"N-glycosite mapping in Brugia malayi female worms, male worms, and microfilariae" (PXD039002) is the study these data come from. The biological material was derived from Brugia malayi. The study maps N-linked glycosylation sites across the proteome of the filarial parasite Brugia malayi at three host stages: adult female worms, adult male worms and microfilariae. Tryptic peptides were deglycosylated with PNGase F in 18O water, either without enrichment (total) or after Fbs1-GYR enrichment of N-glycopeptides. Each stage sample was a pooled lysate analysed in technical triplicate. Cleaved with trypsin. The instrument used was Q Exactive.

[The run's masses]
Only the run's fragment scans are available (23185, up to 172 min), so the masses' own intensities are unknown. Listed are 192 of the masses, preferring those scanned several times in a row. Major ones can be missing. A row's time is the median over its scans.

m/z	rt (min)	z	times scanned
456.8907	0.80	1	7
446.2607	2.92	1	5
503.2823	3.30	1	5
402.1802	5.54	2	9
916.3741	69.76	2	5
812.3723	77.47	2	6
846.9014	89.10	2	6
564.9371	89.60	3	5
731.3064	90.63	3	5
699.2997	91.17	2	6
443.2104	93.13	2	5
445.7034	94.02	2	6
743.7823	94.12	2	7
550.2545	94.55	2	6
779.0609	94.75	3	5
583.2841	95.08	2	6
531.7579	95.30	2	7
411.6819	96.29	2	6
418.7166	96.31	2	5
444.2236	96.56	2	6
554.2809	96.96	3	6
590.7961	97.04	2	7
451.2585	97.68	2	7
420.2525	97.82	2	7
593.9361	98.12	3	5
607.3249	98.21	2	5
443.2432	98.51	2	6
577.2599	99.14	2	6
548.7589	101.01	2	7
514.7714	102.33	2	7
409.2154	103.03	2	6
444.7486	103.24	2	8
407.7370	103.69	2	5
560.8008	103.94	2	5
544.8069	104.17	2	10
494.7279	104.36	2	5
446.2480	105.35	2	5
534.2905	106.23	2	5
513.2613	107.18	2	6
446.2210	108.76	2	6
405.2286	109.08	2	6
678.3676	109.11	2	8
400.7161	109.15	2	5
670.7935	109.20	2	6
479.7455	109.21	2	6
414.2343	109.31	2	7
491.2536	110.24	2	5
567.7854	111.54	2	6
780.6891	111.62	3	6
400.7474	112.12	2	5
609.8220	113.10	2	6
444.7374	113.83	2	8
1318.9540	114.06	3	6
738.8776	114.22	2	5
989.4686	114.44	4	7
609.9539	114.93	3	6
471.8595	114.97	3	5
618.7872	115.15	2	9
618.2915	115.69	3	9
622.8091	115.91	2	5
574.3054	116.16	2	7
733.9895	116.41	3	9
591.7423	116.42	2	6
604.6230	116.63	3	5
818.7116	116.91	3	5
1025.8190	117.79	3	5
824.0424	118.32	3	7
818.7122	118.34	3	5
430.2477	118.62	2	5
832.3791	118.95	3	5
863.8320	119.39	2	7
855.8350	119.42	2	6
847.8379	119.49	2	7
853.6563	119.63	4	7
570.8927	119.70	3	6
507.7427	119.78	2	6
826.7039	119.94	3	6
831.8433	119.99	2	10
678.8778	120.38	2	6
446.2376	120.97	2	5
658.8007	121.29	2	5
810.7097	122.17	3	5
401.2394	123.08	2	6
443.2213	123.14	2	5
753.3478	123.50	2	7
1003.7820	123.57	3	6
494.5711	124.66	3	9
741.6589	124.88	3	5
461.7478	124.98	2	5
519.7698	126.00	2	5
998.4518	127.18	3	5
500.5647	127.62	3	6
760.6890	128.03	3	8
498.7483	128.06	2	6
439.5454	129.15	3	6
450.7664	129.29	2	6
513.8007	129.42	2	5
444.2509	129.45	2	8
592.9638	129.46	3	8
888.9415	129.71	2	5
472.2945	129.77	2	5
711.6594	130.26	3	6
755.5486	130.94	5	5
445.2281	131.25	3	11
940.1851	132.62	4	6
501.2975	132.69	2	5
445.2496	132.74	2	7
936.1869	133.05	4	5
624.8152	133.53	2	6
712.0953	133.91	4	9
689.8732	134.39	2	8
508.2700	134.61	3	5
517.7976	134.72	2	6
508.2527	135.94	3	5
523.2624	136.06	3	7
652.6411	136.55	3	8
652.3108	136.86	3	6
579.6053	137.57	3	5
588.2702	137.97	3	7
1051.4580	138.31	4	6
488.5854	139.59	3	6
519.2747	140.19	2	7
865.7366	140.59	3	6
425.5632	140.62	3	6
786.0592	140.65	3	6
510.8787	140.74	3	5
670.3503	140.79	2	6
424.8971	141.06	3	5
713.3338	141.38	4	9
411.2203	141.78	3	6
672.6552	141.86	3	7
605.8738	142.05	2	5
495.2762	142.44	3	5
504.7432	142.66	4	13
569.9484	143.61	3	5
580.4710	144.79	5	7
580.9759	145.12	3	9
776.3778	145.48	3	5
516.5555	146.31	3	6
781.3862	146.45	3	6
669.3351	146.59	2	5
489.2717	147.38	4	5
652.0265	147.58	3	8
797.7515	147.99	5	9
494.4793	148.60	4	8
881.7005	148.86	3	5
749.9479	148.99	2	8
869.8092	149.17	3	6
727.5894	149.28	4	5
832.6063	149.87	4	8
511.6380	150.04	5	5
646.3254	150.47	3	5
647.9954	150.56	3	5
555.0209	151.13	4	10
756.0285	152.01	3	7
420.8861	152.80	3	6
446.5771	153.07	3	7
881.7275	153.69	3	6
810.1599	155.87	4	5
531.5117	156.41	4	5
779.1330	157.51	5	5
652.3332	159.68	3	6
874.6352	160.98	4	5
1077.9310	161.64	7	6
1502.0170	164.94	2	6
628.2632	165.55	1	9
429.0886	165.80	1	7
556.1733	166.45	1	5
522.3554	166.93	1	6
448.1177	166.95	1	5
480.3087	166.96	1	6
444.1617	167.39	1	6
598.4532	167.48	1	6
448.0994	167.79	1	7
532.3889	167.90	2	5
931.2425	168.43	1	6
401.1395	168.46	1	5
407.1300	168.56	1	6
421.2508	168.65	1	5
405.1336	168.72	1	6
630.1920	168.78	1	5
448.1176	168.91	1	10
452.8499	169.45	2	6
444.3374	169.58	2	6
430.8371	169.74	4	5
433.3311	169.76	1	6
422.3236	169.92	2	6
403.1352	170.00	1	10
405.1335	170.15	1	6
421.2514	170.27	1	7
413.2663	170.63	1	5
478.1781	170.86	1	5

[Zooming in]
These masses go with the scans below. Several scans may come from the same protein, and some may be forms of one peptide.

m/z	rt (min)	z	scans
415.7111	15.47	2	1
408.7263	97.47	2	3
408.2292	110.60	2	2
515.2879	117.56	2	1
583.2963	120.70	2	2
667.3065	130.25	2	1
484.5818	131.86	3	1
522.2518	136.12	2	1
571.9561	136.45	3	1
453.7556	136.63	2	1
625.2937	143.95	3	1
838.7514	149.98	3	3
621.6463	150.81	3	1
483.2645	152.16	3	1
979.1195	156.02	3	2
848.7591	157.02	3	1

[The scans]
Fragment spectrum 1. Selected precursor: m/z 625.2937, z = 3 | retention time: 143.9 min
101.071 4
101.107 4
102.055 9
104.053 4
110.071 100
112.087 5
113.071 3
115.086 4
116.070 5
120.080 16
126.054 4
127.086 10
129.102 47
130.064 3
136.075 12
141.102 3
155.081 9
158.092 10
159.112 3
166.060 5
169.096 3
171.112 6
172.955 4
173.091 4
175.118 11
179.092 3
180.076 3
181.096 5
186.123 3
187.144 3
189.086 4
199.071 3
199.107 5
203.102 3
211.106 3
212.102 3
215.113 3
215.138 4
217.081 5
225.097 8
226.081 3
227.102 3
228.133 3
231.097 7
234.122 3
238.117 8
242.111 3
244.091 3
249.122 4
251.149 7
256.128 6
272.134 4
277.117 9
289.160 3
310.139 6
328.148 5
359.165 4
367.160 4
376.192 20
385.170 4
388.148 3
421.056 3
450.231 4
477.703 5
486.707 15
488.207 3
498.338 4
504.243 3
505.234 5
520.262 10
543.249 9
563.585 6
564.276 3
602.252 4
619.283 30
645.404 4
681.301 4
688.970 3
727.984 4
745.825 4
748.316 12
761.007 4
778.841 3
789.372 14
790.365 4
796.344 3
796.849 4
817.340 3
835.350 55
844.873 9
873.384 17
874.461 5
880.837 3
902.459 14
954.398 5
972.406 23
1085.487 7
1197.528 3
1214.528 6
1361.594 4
Rank 1: KGPTEFEIHSENESGGR
Reliability: very high
Source protein: Vitellogenin domain-containing protein (Bm14109, A0A4E9FEZ1)
Fragment annotation: {"175.118": "y1", "289.160": "y3", "376.192": "y4", "505.234": "y5", "619.283": "y6", "310.139": "y6++", "748.316": "y7", "835.350": "y8", "972.406": "y9", "486.707": "y9++", "1085.487": "y10", "543.249": "y10++", "1214.528": "y11", "1361.594": "y12", "681.301": "y12++", "745.825": "y13++", "796.344": "y14++", "844.873": "y15++", "563.585": "y15+++", "873.384": "y16++", "186.123": "b2", "789.372": "b7", "902.459": "b8", "520.262": "b9++", "158.092": "y1-NH3", "215.113": "y2-NH3", "272.134": "y3-NH3", "359.165": "y4-NH3", "488.207": "y5-NH3", "602.252": "y6-NH3", "817.340": "y8-H2O", "954.398": "y9-H2O", "477.703": "y9-H2O++", "169.096": "b2-NH3", "101.107": "a1", "874.461": "a8", "127.086": "int GP-CO", "155.081": "int GP", "171.112": "int PT-CO", "181.096": "int PT-H2O", "189.086": "int SE-CO", "199.071": "int SE-H2O", "199.107": "int PT", "203.102": "int TE-CO", "217.081": "int SE", "225.097": "int HS", "226.081": "int EN-H2O", "231.097": "int TE", "238.117": "int GPT-H2O", "244.091": "int EN", "249.122": "int EF-CO", "251.149": "int IH", "256.128": "int GPT", "277.117": "int EF", "328.148": "int PTE", "385.170": "int GPTE", "102.055": "immonium E", "110.071": "immonium H", "112.087": "immonium R-NH3", "120.080": "immonium F", "796.849": "y14++ iso1"}

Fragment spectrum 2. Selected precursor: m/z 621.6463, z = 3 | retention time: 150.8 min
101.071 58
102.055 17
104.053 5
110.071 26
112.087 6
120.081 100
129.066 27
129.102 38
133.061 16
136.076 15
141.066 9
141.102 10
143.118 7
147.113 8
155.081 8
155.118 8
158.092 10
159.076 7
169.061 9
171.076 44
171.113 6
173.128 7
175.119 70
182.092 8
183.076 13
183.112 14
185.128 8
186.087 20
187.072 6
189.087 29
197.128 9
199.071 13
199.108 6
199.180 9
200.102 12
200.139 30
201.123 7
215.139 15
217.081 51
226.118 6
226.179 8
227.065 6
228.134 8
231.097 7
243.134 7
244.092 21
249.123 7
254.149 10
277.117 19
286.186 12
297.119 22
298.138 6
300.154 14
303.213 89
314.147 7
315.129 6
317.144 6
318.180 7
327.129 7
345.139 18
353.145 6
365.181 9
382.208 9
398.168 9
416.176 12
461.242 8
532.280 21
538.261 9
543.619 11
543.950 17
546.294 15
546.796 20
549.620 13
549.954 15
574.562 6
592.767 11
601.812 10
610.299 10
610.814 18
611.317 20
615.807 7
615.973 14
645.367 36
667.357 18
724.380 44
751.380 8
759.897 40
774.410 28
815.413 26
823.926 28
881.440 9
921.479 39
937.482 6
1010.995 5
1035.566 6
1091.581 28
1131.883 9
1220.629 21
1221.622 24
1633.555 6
Rank 1: TDQANIEGLFEINDKR
Reliability: very high
Source protein: Vitellogenin domain-containing protein (Bm14109, A0A4E9FEZ1)
Fragment annotation: {"175.119": "y1", "303.213": "y2", "532.280": "y4", "645.367": "y5", "774.410": "y6", "921.479": "y7", "461.242": "y7++", "1091.581": "y9", "546.294": "y9++", "1220.629": "y10", "610.814": "y10++", "667.357": "y11++", "724.380": "y12++", "759.897": "y13++", "823.926": "y14++", "549.620": "y14+++", "881.440": "y15++", "217.081": "b2", "345.139": "b3", "416.176": "b4", "158.092": "y1-NH3", "286.186": "y2-NH3", "601.812": "y10-H2O++", "751.380": "y13-NH3++", "815.413": "y14-NH3++", "199.071": "b2-H2O", "327.129": "b3-H2O", "398.168": "b4-H2O", "189.087": "a2", "317.144": "a3", "615.973": "p-NH3+++", "143.118": "int GL-CO", "159.076": "int EG-CO", "169.061": "int EG-H2O", "171.113": "int GL", "186.087": "int AN", "187.072": "int EG", "200.102": "int QA", "200.139": "int NI-CO", "215.139": "int IE-CO", "228.134": "int NI", "243.134": "int IE", "244.092": "int DQ", "249.123": "int FE-CO", "277.117": "int FE", "300.154": "int IEG", "314.147": "int QAN", "315.129": "int DQA", "318.180": "int GLF", "101.071": "immonium Q", "102.055": "immonium E", "112.087": "immonium R-NH3", "120.081": "immonium F", "546.796": "y9++ iso1", "549.954": "y14+++ iso1", "611.317": "y10++ iso1", "1221.622": "y10 iso1"}

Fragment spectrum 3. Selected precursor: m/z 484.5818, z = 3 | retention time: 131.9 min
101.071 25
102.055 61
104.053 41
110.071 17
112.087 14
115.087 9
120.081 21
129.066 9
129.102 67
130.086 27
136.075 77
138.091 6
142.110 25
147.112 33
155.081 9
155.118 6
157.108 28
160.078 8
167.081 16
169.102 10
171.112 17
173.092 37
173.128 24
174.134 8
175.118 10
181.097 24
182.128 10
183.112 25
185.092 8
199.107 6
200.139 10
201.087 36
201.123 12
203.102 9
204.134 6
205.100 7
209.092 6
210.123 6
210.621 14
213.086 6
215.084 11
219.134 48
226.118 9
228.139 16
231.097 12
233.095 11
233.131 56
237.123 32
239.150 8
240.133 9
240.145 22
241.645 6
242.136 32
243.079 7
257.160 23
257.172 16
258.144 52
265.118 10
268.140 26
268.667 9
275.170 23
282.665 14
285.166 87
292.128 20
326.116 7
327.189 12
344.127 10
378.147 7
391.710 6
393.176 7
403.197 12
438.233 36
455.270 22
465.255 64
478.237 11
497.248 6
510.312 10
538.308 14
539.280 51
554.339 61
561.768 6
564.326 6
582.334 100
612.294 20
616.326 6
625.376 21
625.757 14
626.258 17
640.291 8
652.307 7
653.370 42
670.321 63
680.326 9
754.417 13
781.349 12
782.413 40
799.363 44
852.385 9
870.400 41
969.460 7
Rank 1: RQPTVAEMTYQK
Reliability: very high
Source protein: Vitellogenin domain-containing protein (Bm14109, A0A4E9FEZ1)
Fragment annotation: {"147.112": "y1", "275.170": "y2", "138.091": "y2++", "438.233": "y3", "539.280": "y4", "670.321": "y5", "799.363": "y6", "870.400": "y7", "969.460": "y8", "285.166": "b2", "242.136": "b4++", "582.334": "b5", "653.370": "b6", "327.189": "b6++", "782.413": "b7", "391.710": "b7++", "129.102": "y1-H2O", "130.086": "y1-NH3", "257.160": "y2-H2O", "258.144": "y2-NH3", "652.307": "y5-H2O", "781.349": "y6-H2O", "852.385": "y7-H2O", "268.140": "b2-NH3", "465.255": "b4-H2O", "233.131": "b4-H2O++", "564.326": "b5-H2O", "282.665": "b5-H2O++", "257.172": "a2", "554.339": "a5", "625.376": "a6", "754.417": "a7", "171.112": "int VA", "173.092": "int AE-CO", "173.128": "int TV-CO", "181.097": "int PT-H2O", "183.112": "int TV-H2O", "199.107": "int PT", "201.087": "int AE", "201.123": "int TV", "205.100": "int MT-CO", "215.084": "int MT-H2O", "226.118": "int QP", "233.095": "int MT", "237.123": "int TY-CO", "265.118": "int TY", "292.128": "int YQ", "393.176": "int TYQ", "101.071": "immonium Q", "102.055": "immonium E", "104.053": "immonium M", "112.087": "immonium R-NH3", "136.075": "immonium Y"}

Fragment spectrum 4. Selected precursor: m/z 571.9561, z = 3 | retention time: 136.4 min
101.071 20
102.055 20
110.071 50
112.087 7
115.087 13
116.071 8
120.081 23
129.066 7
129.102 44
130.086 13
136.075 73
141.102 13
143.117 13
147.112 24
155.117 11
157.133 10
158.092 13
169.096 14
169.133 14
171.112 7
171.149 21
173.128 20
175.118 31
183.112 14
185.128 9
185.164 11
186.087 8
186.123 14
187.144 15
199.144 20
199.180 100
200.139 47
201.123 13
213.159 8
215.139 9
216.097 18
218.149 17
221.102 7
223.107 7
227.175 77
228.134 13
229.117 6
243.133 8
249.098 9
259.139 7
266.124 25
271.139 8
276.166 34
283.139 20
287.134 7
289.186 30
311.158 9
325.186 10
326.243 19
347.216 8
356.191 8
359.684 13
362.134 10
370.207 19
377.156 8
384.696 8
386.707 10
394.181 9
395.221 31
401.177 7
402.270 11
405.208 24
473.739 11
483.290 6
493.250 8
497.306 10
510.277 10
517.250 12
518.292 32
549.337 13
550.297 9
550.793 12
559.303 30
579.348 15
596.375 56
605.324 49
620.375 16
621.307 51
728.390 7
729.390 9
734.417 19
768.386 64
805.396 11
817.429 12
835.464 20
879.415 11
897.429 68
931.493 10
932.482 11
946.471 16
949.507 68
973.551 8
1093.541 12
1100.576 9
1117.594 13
Rank 1: NLQHQPVEYSLETR
Reliability: very high
Source protein: Vitellogenin domain-containing protein (Bm14109, A0A4E9FEZ1)
Fragment annotation: {"175.118": "y1", "276.166": "y2", "405.208": "y3", "518.292": "y4", "605.324": "y5", "768.386": "y6", "384.696": "y6++", "897.429": "y7", "1093.541": "y9", "228.134": "b2", "356.191": "b3", "493.250": "b4", "621.307": "b5", "311.158": "b5++", "359.684": "b6++", "817.429": "b7", "946.471": "b8", "473.739": "b8++", "158.092": "y1-NH3", "259.139": "y2-NH3", "879.415": "y7-H2O", "200.139": "a2", "325.186": "int QPV", "394.181": "int QHQ", "101.071": "immonium Q", "102.055": "immonium E", "110.071": "immonium H", "112.087": "immonium R-NH3", "136.075": "immonium Y"}

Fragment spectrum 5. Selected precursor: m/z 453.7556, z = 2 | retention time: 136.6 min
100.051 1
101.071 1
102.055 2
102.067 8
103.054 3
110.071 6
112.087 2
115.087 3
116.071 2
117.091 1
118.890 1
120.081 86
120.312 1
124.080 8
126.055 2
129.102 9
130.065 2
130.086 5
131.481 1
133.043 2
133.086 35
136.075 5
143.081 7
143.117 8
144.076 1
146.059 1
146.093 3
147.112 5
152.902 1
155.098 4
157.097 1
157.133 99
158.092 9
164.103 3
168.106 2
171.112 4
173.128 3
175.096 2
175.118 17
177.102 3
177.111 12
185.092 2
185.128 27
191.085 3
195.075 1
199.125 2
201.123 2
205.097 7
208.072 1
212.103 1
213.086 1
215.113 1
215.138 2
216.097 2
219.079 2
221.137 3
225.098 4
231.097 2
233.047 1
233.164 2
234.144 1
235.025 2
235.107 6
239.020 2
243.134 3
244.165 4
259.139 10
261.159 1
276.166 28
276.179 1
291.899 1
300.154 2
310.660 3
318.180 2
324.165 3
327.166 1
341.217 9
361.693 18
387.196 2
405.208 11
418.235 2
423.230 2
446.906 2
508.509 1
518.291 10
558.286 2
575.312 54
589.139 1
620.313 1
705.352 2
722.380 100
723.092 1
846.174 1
Rank 1: AIFGLETR
Reliability: very high
Source protein: Vitellogenin domain-containing protein (Bm14109, A0A4E9FEZ1)
Fragment annotation: {"175.118": "y1", "276.166": "y2", "405.208": "y3", "518.291": "y4", "575.312": "y5", "722.380": "y6", "361.693": "y6++", "418.235": "y7++", "185.128": "b2", "158.092": "y1-NH3", "259.139": "y2-NH3", "387.196": "y3-H2O", "558.286": "y5-NH3", "705.352": "y6-NH3", "157.133": "a2", "143.117": "int GL-CO", "171.112": "int GL", "177.102": "int FG-CO", "205.097": "int FG", "213.086": "int ET-H2O", "215.138": "int LE-CO", "231.097": "int ET", "233.164": "int IF-CO", "243.134": "int LE", "261.159": "int IF", "300.154": "int GLE", "318.180": "int IFG", "102.055": "immonium E", "112.087": "immonium R-NH3", "120.081": "immonium F"}

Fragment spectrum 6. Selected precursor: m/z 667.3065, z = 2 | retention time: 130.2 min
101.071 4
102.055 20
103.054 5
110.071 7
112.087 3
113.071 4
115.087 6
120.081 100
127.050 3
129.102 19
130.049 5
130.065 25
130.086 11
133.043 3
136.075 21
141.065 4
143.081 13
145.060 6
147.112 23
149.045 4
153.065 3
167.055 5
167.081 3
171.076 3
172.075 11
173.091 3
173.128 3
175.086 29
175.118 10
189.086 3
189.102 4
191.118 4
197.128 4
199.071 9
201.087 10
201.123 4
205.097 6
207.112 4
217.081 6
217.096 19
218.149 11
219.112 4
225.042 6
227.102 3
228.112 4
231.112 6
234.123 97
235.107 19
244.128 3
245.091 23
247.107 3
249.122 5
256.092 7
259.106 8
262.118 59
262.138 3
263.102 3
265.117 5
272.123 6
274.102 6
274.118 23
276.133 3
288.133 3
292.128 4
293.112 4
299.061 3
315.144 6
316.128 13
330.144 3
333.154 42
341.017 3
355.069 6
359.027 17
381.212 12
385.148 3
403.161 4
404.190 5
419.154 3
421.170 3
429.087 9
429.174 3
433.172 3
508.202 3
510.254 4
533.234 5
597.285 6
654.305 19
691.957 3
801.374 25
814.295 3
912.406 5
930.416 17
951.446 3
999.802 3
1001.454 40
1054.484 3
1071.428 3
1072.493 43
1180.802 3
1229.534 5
Rank 1: NFAAEFGSEYAK
Reliability: very high
Source protein: Vitellogenin domain-containing protein (Bm14109, A0A4E9FEZ1)
Fragment annotation: {"147.112": "y1", "218.149": "y2", "381.212": "y3", "510.254": "y4", "597.285": "y5", "654.305": "y6", "801.374": "y7", "930.416": "y8", "1001.454": "y9", "1072.493": "y10", "262.118": "b2", "333.154": "b3", "404.190": "b4", "533.234": "b5", "129.102": "y1-H2O", "130.086": "y1-NH3", "201.123": "y2-NH3", "912.406": "y8-H2O", "1054.484": "y10-H2O", "245.091": "b2-NH3", "315.144": "b3-H2O", "316.128": "b3-NH3", "234.123": "a2", "115.087": "int AA-CO", "127.050": "int GS-H2O", "143.081": "int AA", "145.060": "int GS", "173.091": "int AE-CO", "189.086": "int SE-CO", "191.118": "int FA-CO", "199.071": "int SE-H2O", "201.087": "int AE", "205.097": "int FG", "207.112": "int YA-CO", "217.081": "int SE", "219.112": "int FA", "235.107": "int YA", "256.092": "int GSE-H2O", "265.117": "int EY-CO", "272.123": "int AAE", "274.102": "int GSE", "274.118": "int FGS-H2O", "292.128": "int FGS", "293.112": "int EY", "421.170": "int EFGS", "102.055": "immonium E", "120.081": "immonium F", "136.075": "immonium Y"}

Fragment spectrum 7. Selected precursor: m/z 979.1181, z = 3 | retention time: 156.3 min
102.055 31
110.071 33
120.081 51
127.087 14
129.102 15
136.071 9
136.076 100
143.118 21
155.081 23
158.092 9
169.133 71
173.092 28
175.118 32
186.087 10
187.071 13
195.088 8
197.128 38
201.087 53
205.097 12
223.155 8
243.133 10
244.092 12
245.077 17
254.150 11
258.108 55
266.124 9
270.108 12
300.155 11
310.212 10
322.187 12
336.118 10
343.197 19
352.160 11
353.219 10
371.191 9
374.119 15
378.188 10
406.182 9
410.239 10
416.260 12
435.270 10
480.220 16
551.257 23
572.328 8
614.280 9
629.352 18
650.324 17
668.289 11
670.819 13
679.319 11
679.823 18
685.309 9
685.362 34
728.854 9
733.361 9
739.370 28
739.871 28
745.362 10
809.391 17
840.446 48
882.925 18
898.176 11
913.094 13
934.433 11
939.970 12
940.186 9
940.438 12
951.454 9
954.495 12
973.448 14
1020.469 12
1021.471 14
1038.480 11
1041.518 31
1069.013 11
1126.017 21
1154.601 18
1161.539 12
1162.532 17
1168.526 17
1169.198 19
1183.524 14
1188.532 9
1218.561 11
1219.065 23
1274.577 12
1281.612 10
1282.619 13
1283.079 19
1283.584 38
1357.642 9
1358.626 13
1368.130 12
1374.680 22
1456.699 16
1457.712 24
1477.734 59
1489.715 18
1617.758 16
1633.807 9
Rank 1: AEGLENADEELFGAN(+0.98)GYISNPNGHIFR
Reliability: very high
Source protein: Vitellogenin domain-containing protein (Bm14109, A0A4E9FEZ1)
Fragment annotation: {"175.118": "y1", "322.187": "y2", "435.270": "y3", "572.328": "y4", "629.352": "y5", "840.446": "y7", "954.495": "y8", "1041.518": "y9", "1154.601": "y10", "1374.680": "y12", "1489.715": "y13", "745.362": "y13++", "1617.758": "y15", "809.391": "y15++", "882.925": "y16++", "1126.017": "y20++", "1161.539": "y21++", "1218.561": "y22++", "1283.079": "y23++", "1368.130": "y25++", "201.087": "b2", "258.108": "b3", "371.191": "b4", "614.280": "b6", "685.309": "b7", "158.092": "y1-NH3", "1274.577": "y23-NH3++", "668.289": "b7-NH3", "173.092": "a2", "343.197": "a4", "973.448": "p-NH3+++", "186.087": "int NA", "187.071": "int EG", "195.088": "int GH", "205.097": "int FG", "243.133": "int LE", "244.092": "int EN", "245.077": "int DE", "300.155": "int EGL", "336.118": "int N(+0.98)GY", "374.119": "int DEE", "406.182": "int PNGH", "102.055": "immonium E", "110.071": "immonium H", "120.081": "immonium F", "136.076": "immonium Y", "1219.065": "y22++ iso1", "1283.584": "y23++ iso1"}

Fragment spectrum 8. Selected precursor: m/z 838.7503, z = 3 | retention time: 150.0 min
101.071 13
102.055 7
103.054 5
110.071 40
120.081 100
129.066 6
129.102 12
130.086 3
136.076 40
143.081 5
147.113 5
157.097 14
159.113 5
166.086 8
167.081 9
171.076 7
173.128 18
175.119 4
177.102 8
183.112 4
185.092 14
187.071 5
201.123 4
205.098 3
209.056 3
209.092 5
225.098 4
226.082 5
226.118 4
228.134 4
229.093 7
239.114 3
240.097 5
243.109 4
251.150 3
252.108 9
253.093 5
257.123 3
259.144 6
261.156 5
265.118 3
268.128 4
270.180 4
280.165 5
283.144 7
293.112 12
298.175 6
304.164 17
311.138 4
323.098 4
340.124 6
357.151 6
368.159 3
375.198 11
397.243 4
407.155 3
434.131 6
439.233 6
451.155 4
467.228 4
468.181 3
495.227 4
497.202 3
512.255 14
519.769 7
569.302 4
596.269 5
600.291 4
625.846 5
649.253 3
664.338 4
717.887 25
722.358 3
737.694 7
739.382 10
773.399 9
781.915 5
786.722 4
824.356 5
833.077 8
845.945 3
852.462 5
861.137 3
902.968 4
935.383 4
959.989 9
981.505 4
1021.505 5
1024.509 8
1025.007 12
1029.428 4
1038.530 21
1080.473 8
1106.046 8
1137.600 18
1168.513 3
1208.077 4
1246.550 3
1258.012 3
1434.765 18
Rank 1: VGFYENNQQPSIVGELNLHNNK
Reliability: very high
Source protein: Vitellogenin domain-containing protein (Bm14109, A0A4E9FEZ1)
Fragment annotation: {"147.113": "y1", "261.156": "y2", "375.198": "y3", "512.255": "y4", "739.382": "y6", "852.462": "y7", "981.505": "y8", "1038.530": "y9", "519.769": "y9++", "1137.600": "y10", "569.302": "y10++", "625.846": "y11++", "1434.765": "y13", "717.887": "y13++", "781.915": "y14++", "845.945": "y15++", "902.968": "y16++", "959.989": "y17++", "1024.509": "y18++", "1106.046": "y19++", "737.694": "y19+++", "786.722": "y20+++", "1208.077": "y21++", "157.097": "b2", "304.164": "b3", "467.228": "b4", "596.269": "b5", "824.356": "b7", "1080.473": "b9", "130.086": "y1-NH3", "495.227": "y4-NH3", "722.358": "y6-NH3", "1021.505": "y9-NH3", "773.399": "y14-NH3++", "935.383": "b8-NH3", "1246.550": "b11-H2O", "129.102": "a2", "439.233": "a4", "833.077": "p-NH3+++", "167.081": "int PS-H2O", "173.128": "int SI-CO", "177.102": "int GF-CO", "183.112": "int SI-H2O", "185.092": "int PS", "187.071": "int GE", "201.123": "int SI", "205.098": "int GF", "226.118": "int QP", "228.134": "int LN", "229.093": "int NN", "243.109": "int NQ", "251.150": "int LH", "252.108": "int HN", "257.123": "int QQ", "265.118": "int YE-CO", "270.180": "int IVG", "280.165": "int PSI-H2O", "283.144": "int FY-CO", "293.112": "int YE", "298.175": "int PSI", "311.138": "int FY", "357.151": "int NNQ", "368.159": "int GFY", "397.243": "int PSIV", "407.155": "int YEN", "497.202": "int GFYE", "101.071": "immonium Q", "102.055": "immonium E", "110.071": "immonium H", "120.081": "immonium F", "136.076": "immonium Y", "1025.007": "y18++ iso1"}

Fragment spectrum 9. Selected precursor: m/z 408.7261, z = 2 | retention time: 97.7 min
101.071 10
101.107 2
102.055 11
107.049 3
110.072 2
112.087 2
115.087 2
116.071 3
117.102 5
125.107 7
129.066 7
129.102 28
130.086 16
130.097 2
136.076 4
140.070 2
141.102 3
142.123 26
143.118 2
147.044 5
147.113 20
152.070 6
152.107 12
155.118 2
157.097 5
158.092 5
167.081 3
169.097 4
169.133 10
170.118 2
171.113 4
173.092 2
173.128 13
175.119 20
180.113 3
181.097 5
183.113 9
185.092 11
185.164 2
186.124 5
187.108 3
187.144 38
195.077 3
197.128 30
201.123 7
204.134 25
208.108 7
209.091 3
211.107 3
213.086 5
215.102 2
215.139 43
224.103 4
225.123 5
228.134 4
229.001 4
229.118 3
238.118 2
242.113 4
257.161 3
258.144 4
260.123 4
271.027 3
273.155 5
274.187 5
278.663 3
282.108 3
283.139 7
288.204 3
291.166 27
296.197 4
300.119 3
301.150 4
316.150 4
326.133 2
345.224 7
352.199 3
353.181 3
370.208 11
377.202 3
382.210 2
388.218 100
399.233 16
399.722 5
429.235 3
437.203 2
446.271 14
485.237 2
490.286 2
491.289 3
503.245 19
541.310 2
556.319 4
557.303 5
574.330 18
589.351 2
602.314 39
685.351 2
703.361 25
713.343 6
Rank 1: LTVDPSGK
Reliability: very high
Source protein: Vitellogenin domain-containing protein (Bm14109, A0A4E9FEZ1)
Fragment annotation: {"147.113": "y1", "204.134": "y2", "291.166": "y3", "388.218": "y4", "503.245": "y5", "602.314": "y6", "703.361": "y7", "215.139": "b2", "429.235": "b4", "129.102": "y1-H2O", "130.086": "y1-NH3", "186.124": "y2-H2O", "187.108": "y2-NH3", "273.155": "y3-H2O", "370.208": "y4-H2O", "485.237": "y5-H2O", "685.351": "y7-H2O", "197.128": "b2-H2O", "296.197": "b3-H2O", "187.144": "a2", "399.722": "p-H2O++", "157.097": "int PS-CO", "167.081": "int PS-H2O", "173.128": "int TV-CO", "183.113": "int TV-H2O", "185.092": "int PS", "201.123": "int TV", "213.086": "int DP", "215.102": "int VD", "224.103": "int PSG-H2O", "242.113": "int PSG", "282.108": "int DPS-H2O", "300.119": "int DPS", "316.150": "int TVD", "101.107": "immonium K"}

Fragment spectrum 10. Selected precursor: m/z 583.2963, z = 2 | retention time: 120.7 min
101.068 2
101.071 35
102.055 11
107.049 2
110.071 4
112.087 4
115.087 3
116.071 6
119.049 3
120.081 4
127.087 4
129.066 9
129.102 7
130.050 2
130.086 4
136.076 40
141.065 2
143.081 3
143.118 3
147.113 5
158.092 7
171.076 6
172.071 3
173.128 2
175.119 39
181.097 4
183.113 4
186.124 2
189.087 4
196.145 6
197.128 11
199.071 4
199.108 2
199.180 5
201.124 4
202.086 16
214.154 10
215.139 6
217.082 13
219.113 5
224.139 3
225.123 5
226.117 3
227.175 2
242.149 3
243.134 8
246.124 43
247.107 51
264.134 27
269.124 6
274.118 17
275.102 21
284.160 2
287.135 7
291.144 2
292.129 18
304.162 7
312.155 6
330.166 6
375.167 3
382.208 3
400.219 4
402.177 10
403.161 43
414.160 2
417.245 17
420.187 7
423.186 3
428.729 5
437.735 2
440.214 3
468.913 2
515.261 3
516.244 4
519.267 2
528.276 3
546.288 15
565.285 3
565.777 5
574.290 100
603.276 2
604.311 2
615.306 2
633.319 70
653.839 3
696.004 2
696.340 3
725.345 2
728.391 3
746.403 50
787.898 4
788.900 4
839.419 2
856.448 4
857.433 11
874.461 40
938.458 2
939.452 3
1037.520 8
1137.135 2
Rank 1: QYQLSELER
Reliability: very high
Source protein: Vitellogenin domain-containing protein (Bm14109, A0A4E9FEZ1)
Fragment annotation: {"175.119": "y1", "304.162": "y2", "417.245": "y3", "546.288": "y4", "633.319": "y5", "746.403": "y6", "874.461": "y7", "437.735": "y7++", "1037.520": "y8", "519.267": "y8++", "292.129": "b2", "420.187": "b3", "158.092": "y1-NH3", "287.135": "y2-NH3", "400.219": "y3-NH3", "528.276": "y4-H2O", "615.306": "y5-H2O", "728.391": "y6-H2O", "856.448": "y7-H2O", "857.433": "y7-NH3", "428.729": "y7-H2O++", "274.118": "b2-H2O", "275.102": "b2-NH3", "402.177": "b3-H2O", "403.161": "b3-NH3", "515.261": "b4-H2O", "516.244": "b4-NH3", "603.276": "b5-NH3", "101.071": "a1", "264.134": "a2", "574.290": "p-H2O++", "173.128": "int LS-CO", "183.113": "int LS-H2O", "189.087": "int SE-CO", "199.071": "int SE-H2O", "201.124": "int LS", "214.154": "int QL-CO", "215.139": "int EL-CO", "217.082": "int SE", "225.123": "int EL-H2O", "242.149": "int QL", "243.134": "int EL", "312.155": "int LSE-H2O", "330.166": "int LSE", "102.055": "immonium E", "112.087": "immonium R-NH3", "136.076": "immonium Y"}

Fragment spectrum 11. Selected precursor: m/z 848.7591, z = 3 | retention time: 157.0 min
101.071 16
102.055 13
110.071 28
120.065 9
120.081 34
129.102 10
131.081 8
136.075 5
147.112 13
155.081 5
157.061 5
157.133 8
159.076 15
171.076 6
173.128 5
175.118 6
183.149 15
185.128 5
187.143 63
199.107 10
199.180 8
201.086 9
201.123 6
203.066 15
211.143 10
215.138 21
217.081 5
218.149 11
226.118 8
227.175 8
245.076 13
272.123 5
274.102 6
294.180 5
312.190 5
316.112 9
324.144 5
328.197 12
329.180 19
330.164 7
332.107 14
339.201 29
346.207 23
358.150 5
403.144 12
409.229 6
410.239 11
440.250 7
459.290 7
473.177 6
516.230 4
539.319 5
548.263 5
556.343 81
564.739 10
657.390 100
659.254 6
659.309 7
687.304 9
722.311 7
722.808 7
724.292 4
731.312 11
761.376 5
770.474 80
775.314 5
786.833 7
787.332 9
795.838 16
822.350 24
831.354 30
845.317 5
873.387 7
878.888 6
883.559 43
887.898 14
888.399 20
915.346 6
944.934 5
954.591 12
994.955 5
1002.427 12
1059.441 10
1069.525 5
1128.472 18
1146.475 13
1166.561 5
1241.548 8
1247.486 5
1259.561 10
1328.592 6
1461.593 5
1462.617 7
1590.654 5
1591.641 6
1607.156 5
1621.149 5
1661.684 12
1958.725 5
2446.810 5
Rank 1: TIDGYHWEGSISDEALITPLQAK
Reliability: very high
Source protein: Vitellogenin domain-containing protein (Bm14109, A0A4E9FEZ1)
Fragment annotation: {"147.112": "y1", "218.149": "y2", "346.207": "y3", "459.290": "y4", "556.343": "y5", "657.390": "y6", "770.474": "y7", "883.559": "y8", "954.591": "y9", "215.138": "b2", "330.164": "b3", "687.304": "b6", "873.387": "b7", "1002.427": "b8", "1059.441": "b9", "1146.475": "b10", "1259.561": "b11", "731.312": "b13++", "1590.654": "b14", "795.838": "b14++", "1661.684": "b15", "831.354": "b15++", "887.898": "b16++", "994.955": "b18++", "129.102": "y1-H2O", "201.123": "y2-NH3", "328.197": "y3-H2O", "329.180": "y3-NH3", "539.319": "y5-NH3", "1128.472": "b10-H2O", "564.739": "b10-H2O++", "1241.548": "b11-H2O", "1328.592": "b12-H2O", "722.311": "b13-H2O++", "786.833": "b14-H2O++", "822.350": "b15-H2O++", "878.888": "b16-H2O++", "187.143": "a2", "659.309": "a6", "157.133": "int AL-CO", "183.149": "int PL-CO", "185.128": "int AL", "199.107": "int TP", "199.180": "int LI-CO", "201.086": "int EA", "203.066": "int SD", "211.143": "int PL", "217.081": "int DE-CO", "227.175": "int LI", "245.076": "int DE", "274.102": "int EGS", "294.180": "int ITP-H2O", "312.190": "int ITP", "316.112": "int DEA", "324.144": "int HW", "332.107": "int SDE", "339.201": "int PLQ", "358.150": "int GYH", "403.144": "int SDEA", "410.239": "int PLQA", "440.250": "int TPLQ", "473.177": "int DGYH", "101.071": "immonium Q", "102.055": "immonium E", "110.071": "immonium H", "136.075": "immonium Y", "722.808": "b13-H2O++ iso1", "787.332": "b14-H2O++ iso1", "888.399": "b16++ iso1"}

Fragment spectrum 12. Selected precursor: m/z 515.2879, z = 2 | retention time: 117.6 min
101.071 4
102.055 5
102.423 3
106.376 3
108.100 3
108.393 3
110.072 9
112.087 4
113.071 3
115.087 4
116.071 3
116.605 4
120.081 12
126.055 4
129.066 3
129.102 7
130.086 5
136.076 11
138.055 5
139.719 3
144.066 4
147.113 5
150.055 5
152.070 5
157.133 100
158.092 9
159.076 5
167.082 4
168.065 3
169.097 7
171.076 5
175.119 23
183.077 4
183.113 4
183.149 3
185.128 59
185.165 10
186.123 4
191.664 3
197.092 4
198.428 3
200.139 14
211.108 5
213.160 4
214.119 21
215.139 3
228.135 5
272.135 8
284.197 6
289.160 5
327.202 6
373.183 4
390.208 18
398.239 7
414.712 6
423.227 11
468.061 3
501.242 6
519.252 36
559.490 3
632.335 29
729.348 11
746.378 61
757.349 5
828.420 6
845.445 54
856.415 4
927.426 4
Rank 1: AIVNIETNR
Reliability: very high
Source protein: Vitellogenin domain-containing protein (Bm14109, A0A4E9FEZ1)
Fragment annotation: {"175.119": "y1", "289.160": "y2", "390.208": "y3", "519.252": "y4", "632.335": "y5", "746.378": "y6", "845.445": "y7", "423.227": "y7++", "185.128": "b2", "284.197": "b3", "398.239": "b4", "158.092": "y1-NH3", "272.135": "y2-NH3", "373.183": "y3-NH3", "501.242": "y4-H2O", "729.348": "y6-NH3", "828.420": "y7-NH3", "414.712": "y7-NH3++", "157.133": "a2", "185.165": "int IV-CO", "186.123": "int VN-CO", "200.139": "int NI-CO", "213.160": "int IV", "214.119": "int VN", "228.135": "int NI", "327.202": "int IVN", "102.055": "immonium E", "112.087": "immonium R-NH3"}

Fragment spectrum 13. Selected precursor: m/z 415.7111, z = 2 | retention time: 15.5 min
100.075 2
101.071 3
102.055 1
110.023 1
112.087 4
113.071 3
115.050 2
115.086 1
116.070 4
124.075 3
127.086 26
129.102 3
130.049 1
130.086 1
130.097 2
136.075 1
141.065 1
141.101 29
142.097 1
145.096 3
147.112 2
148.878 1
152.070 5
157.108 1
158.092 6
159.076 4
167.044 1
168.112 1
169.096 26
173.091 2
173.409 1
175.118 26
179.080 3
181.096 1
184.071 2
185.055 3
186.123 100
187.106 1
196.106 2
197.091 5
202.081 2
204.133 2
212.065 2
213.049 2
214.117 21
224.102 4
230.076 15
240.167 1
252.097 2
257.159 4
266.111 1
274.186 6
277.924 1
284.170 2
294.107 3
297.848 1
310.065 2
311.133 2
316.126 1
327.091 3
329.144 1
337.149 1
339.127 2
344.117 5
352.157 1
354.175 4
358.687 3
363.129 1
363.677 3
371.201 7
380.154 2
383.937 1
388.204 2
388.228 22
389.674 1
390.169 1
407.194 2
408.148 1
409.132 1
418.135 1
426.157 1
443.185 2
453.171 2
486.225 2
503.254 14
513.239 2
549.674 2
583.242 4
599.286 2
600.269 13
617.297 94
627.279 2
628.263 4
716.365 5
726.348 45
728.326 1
Rank 1: NVNDNVR
Reliability: very high
Source protein: Vitellogenin domain-containing protein (Bm14109, A0A4E9FEZ1)
Fragment annotation: {"175.118": "y1", "274.186": "y2", "388.228": "y3", "503.254": "y4", "617.297": "y5", "716.365": "y6", "358.687": "y6++", "214.117": "b2", "443.185": "b4", "157.108": "y1-H2O", "158.092": "y1-NH3", "257.159": "y2-NH3", "371.201": "y3-NH3", "486.225": "y4-NH3", "599.286": "y5-H2O", "600.269": "y5-NH3", "196.106": "b2-H2O", "197.091": "b2-NH3", "311.133": "b3-NH3", "426.157": "b4-NH3", "186.123": "a2", "407.194": "p-NH3++", "202.081": "int ND-CO", "230.076": "int ND", "329.144": "int VND", "344.117": "int NDN", "112.087": "immonium R-NH3"}

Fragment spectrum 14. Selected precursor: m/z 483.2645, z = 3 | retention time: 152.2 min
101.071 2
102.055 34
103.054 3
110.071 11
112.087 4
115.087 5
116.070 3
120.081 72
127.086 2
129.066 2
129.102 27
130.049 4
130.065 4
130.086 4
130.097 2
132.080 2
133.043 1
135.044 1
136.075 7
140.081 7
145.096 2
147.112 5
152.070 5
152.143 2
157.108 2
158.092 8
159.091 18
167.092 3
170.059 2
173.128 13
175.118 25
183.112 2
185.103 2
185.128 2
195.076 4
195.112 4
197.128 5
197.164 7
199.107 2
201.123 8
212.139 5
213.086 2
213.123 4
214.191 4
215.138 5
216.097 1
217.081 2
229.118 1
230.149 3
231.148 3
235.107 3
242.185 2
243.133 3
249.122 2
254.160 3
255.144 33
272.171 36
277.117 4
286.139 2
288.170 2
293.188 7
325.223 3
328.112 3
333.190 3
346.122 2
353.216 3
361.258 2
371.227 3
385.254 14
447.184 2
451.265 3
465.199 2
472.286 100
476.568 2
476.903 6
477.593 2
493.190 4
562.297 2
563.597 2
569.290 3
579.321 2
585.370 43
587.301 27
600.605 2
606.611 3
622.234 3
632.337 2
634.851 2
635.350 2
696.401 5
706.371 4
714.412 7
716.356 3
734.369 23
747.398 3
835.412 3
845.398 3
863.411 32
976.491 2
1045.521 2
Rank 1: KIETDFEISIPR
Reliability: very high
Source protein: Vitellogenin domain-containing protein (Bm14109, A0A4E9FEZ1)
Fragment annotation: {"175.118": "y1", "272.171": "y2", "385.254": "y3", "585.370": "y5", "293.188": "y5++", "714.412": "y6", "242.185": "b2", "371.227": "b3", "587.301": "b5", "734.369": "b6", "863.411": "b7", "976.491": "b8", "157.108": "y1-H2O", "158.092": "y1-NH3", "254.160": "y2-H2O", "255.144": "y2-NH3", "696.401": "y6-H2O", "353.216": "b3-H2O", "569.290": "b5-H2O", "716.356": "b6-H2O", "845.398": "b7-H2O", "1045.521": "b9-H2O", "214.191": "a2", "706.371": "a6", "835.412": "a7", "173.128": "int IS-CO", "183.112": "int IS-H2O", "201.123": "int IS", "215.138": "int IE-CO", "217.081": "int TD", "243.133": "int IE", "249.122": "int FE-CO", "277.117": "int FE", "328.112": "int ETD-H2O", "346.122": "int ETD", "493.190": "int ETDF", "102.055": "immonium E", "112.087": "immonium R-NH3", "120.081": "immonium F"}

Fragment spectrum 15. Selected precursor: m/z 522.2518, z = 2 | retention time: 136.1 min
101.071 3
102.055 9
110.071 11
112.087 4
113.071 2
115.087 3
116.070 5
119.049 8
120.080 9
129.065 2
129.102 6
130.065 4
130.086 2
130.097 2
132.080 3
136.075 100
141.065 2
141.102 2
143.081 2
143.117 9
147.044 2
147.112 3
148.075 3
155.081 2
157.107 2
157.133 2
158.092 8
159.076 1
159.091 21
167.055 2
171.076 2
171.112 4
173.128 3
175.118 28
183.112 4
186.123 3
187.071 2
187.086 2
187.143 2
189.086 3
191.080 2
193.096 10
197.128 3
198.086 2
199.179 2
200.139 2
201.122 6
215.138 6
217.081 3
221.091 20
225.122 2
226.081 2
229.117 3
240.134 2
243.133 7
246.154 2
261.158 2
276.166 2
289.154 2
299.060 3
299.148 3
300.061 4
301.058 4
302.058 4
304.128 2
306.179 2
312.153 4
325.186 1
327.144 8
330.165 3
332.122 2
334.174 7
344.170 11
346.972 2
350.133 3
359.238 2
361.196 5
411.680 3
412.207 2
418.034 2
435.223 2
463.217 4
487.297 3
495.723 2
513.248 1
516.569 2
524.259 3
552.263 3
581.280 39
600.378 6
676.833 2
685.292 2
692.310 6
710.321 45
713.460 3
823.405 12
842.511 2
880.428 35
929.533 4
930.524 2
Rank 1: YGIEGYWR
Reliability: very high
Source protein: Vitellogenin domain-containing protein (Bm14109, A0A4E9FEZ1)
Fragment annotation: {"175.118": "y1", "361.196": "y2", "524.259": "y3", "581.280": "y4", "710.321": "y5", "823.405": "y6", "412.207": "y6++", "880.428": "y7", "221.091": "b2", "334.174": "b3", "463.217": "b4", "157.107": "y1-H2O", "158.092": "y1-NH3", "344.170": "y2-NH3", "692.310": "y5-H2O", "193.096": "a2", "306.179": "a3", "435.223": "a4", "513.248": "p-H2O++", "143.117": "int GI-CO", "159.076": "int EG-CO", "171.112": "int GI", "187.071": "int EG", "215.138": "int IE-CO", "225.122": "int IE-H2O", "243.133": "int IE", "332.122": "int EGY-H2O", "350.133": "int EGY", "102.055": "immonium E", "112.087": "immonium R-NH3", "136.075": "immonium Y", "159.091": "immonium W"}

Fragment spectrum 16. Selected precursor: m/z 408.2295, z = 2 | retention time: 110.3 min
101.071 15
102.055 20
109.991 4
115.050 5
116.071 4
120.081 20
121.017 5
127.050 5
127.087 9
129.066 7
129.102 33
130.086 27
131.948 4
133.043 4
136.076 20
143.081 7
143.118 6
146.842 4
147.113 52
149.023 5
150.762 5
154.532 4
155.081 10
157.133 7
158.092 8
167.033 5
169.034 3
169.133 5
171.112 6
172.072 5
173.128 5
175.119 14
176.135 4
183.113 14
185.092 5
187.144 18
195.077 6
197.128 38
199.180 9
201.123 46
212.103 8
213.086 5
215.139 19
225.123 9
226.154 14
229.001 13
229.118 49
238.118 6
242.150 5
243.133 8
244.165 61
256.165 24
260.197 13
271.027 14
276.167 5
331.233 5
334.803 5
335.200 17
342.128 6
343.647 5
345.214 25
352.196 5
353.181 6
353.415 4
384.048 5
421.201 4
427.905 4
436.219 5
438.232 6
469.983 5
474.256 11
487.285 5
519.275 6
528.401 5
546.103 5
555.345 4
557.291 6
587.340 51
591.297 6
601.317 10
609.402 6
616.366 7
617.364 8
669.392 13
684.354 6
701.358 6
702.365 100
Rank 1: IDIETPK
Reliability: very high
Source protein: Vitellogenin domain-containing protein (Bm14109, A0A4E9FEZ1)
Fragment annotation: {"147.113": "y1", "244.165": "y2", "345.214": "y3", "474.256": "y4", "587.340": "y5", "702.365": "y6", "229.118": "b2", "129.102": "y1-H2O", "130.086": "y1-NH3", "226.154": "y2-H2O", "684.354": "y6-H2O", "201.123": "a2", "102.055": "immonium E"}

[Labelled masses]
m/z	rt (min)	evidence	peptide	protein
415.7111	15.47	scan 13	NVNDNVR	Vitellogenin domain-containing protein (A0A4E9FEZ1)
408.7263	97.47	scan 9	LTVDPSGK	Vitellogenin domain-containing protein (A0A4E9FEZ1)
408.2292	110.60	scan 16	IDIETPK	Vitellogenin domain-containing protein (A0A4E9FEZ1)
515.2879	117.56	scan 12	AIVNIETNR	Vitellogenin domain-containing protein (A0A4E9FEZ1)
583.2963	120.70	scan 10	QYQLSELER	Vitellogenin domain-containing protein (A0A4E9FEZ1)
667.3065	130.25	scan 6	NFAAEFGSEYAK	Vitellogenin domain-containing protein (A0A4E9FEZ1)
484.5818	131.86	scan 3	RQPTVAEMTYQK	Vitellogenin domain-containing protein (A0A4E9FEZ1)
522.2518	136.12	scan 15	YGIEGYWR	Vitellogenin domain-containing protein (A0A4E9FEZ1)
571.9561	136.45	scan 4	NLQHQPVEYSLETR	Vitellogenin domain-containing protein (A0A4E9FEZ1)
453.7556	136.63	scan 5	AIFGLETR	Vitellogenin domain-containing protein (A0A4E9FEZ1)
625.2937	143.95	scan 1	KGPTEFEIHSENESGGR	Vitellogenin domain-containing protein (A0A4E9FEZ1)
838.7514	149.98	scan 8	VGFYENNQQPSIVGELNLHNNK	Vitellogenin domain-containing protein (A0A4E9FEZ1)
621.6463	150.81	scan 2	TDQANIEGLFEINDKR	Vitellogenin domain-containing protein (A0A4E9FEZ1)
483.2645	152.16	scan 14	KIETDFEISIPR	Vitellogenin domain-containing protein (A0A4E9FEZ1)
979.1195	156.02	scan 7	AEGLENADEELFGAN(+0.98)GYISNPNGHIFR	Vitellogenin domain-containing protein (A0A4E9FEZ1)
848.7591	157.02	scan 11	TIDGYHWEGSISDEALITPLQAK	Vitellogenin domain-containing protein (A0A4E9FEZ1)

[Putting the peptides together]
- Scans 1, 2, 3, 4, 5, 6, 7, 8, 9, 10, 11, 12, 13, 14, 15 and 16: 16 peptides of Vitellogenin domain-containing protein (Bm14109, A0A4E9FEZ1). These scans cover residues 653-679, 977-988, 1253-1259, 1560-1583, 1829-1845, 1889-1896, 1951-1985, 2043-2049, 2085-2106, 2138-2159, 2284-2295 and 2423-2440 of its 3125 residues.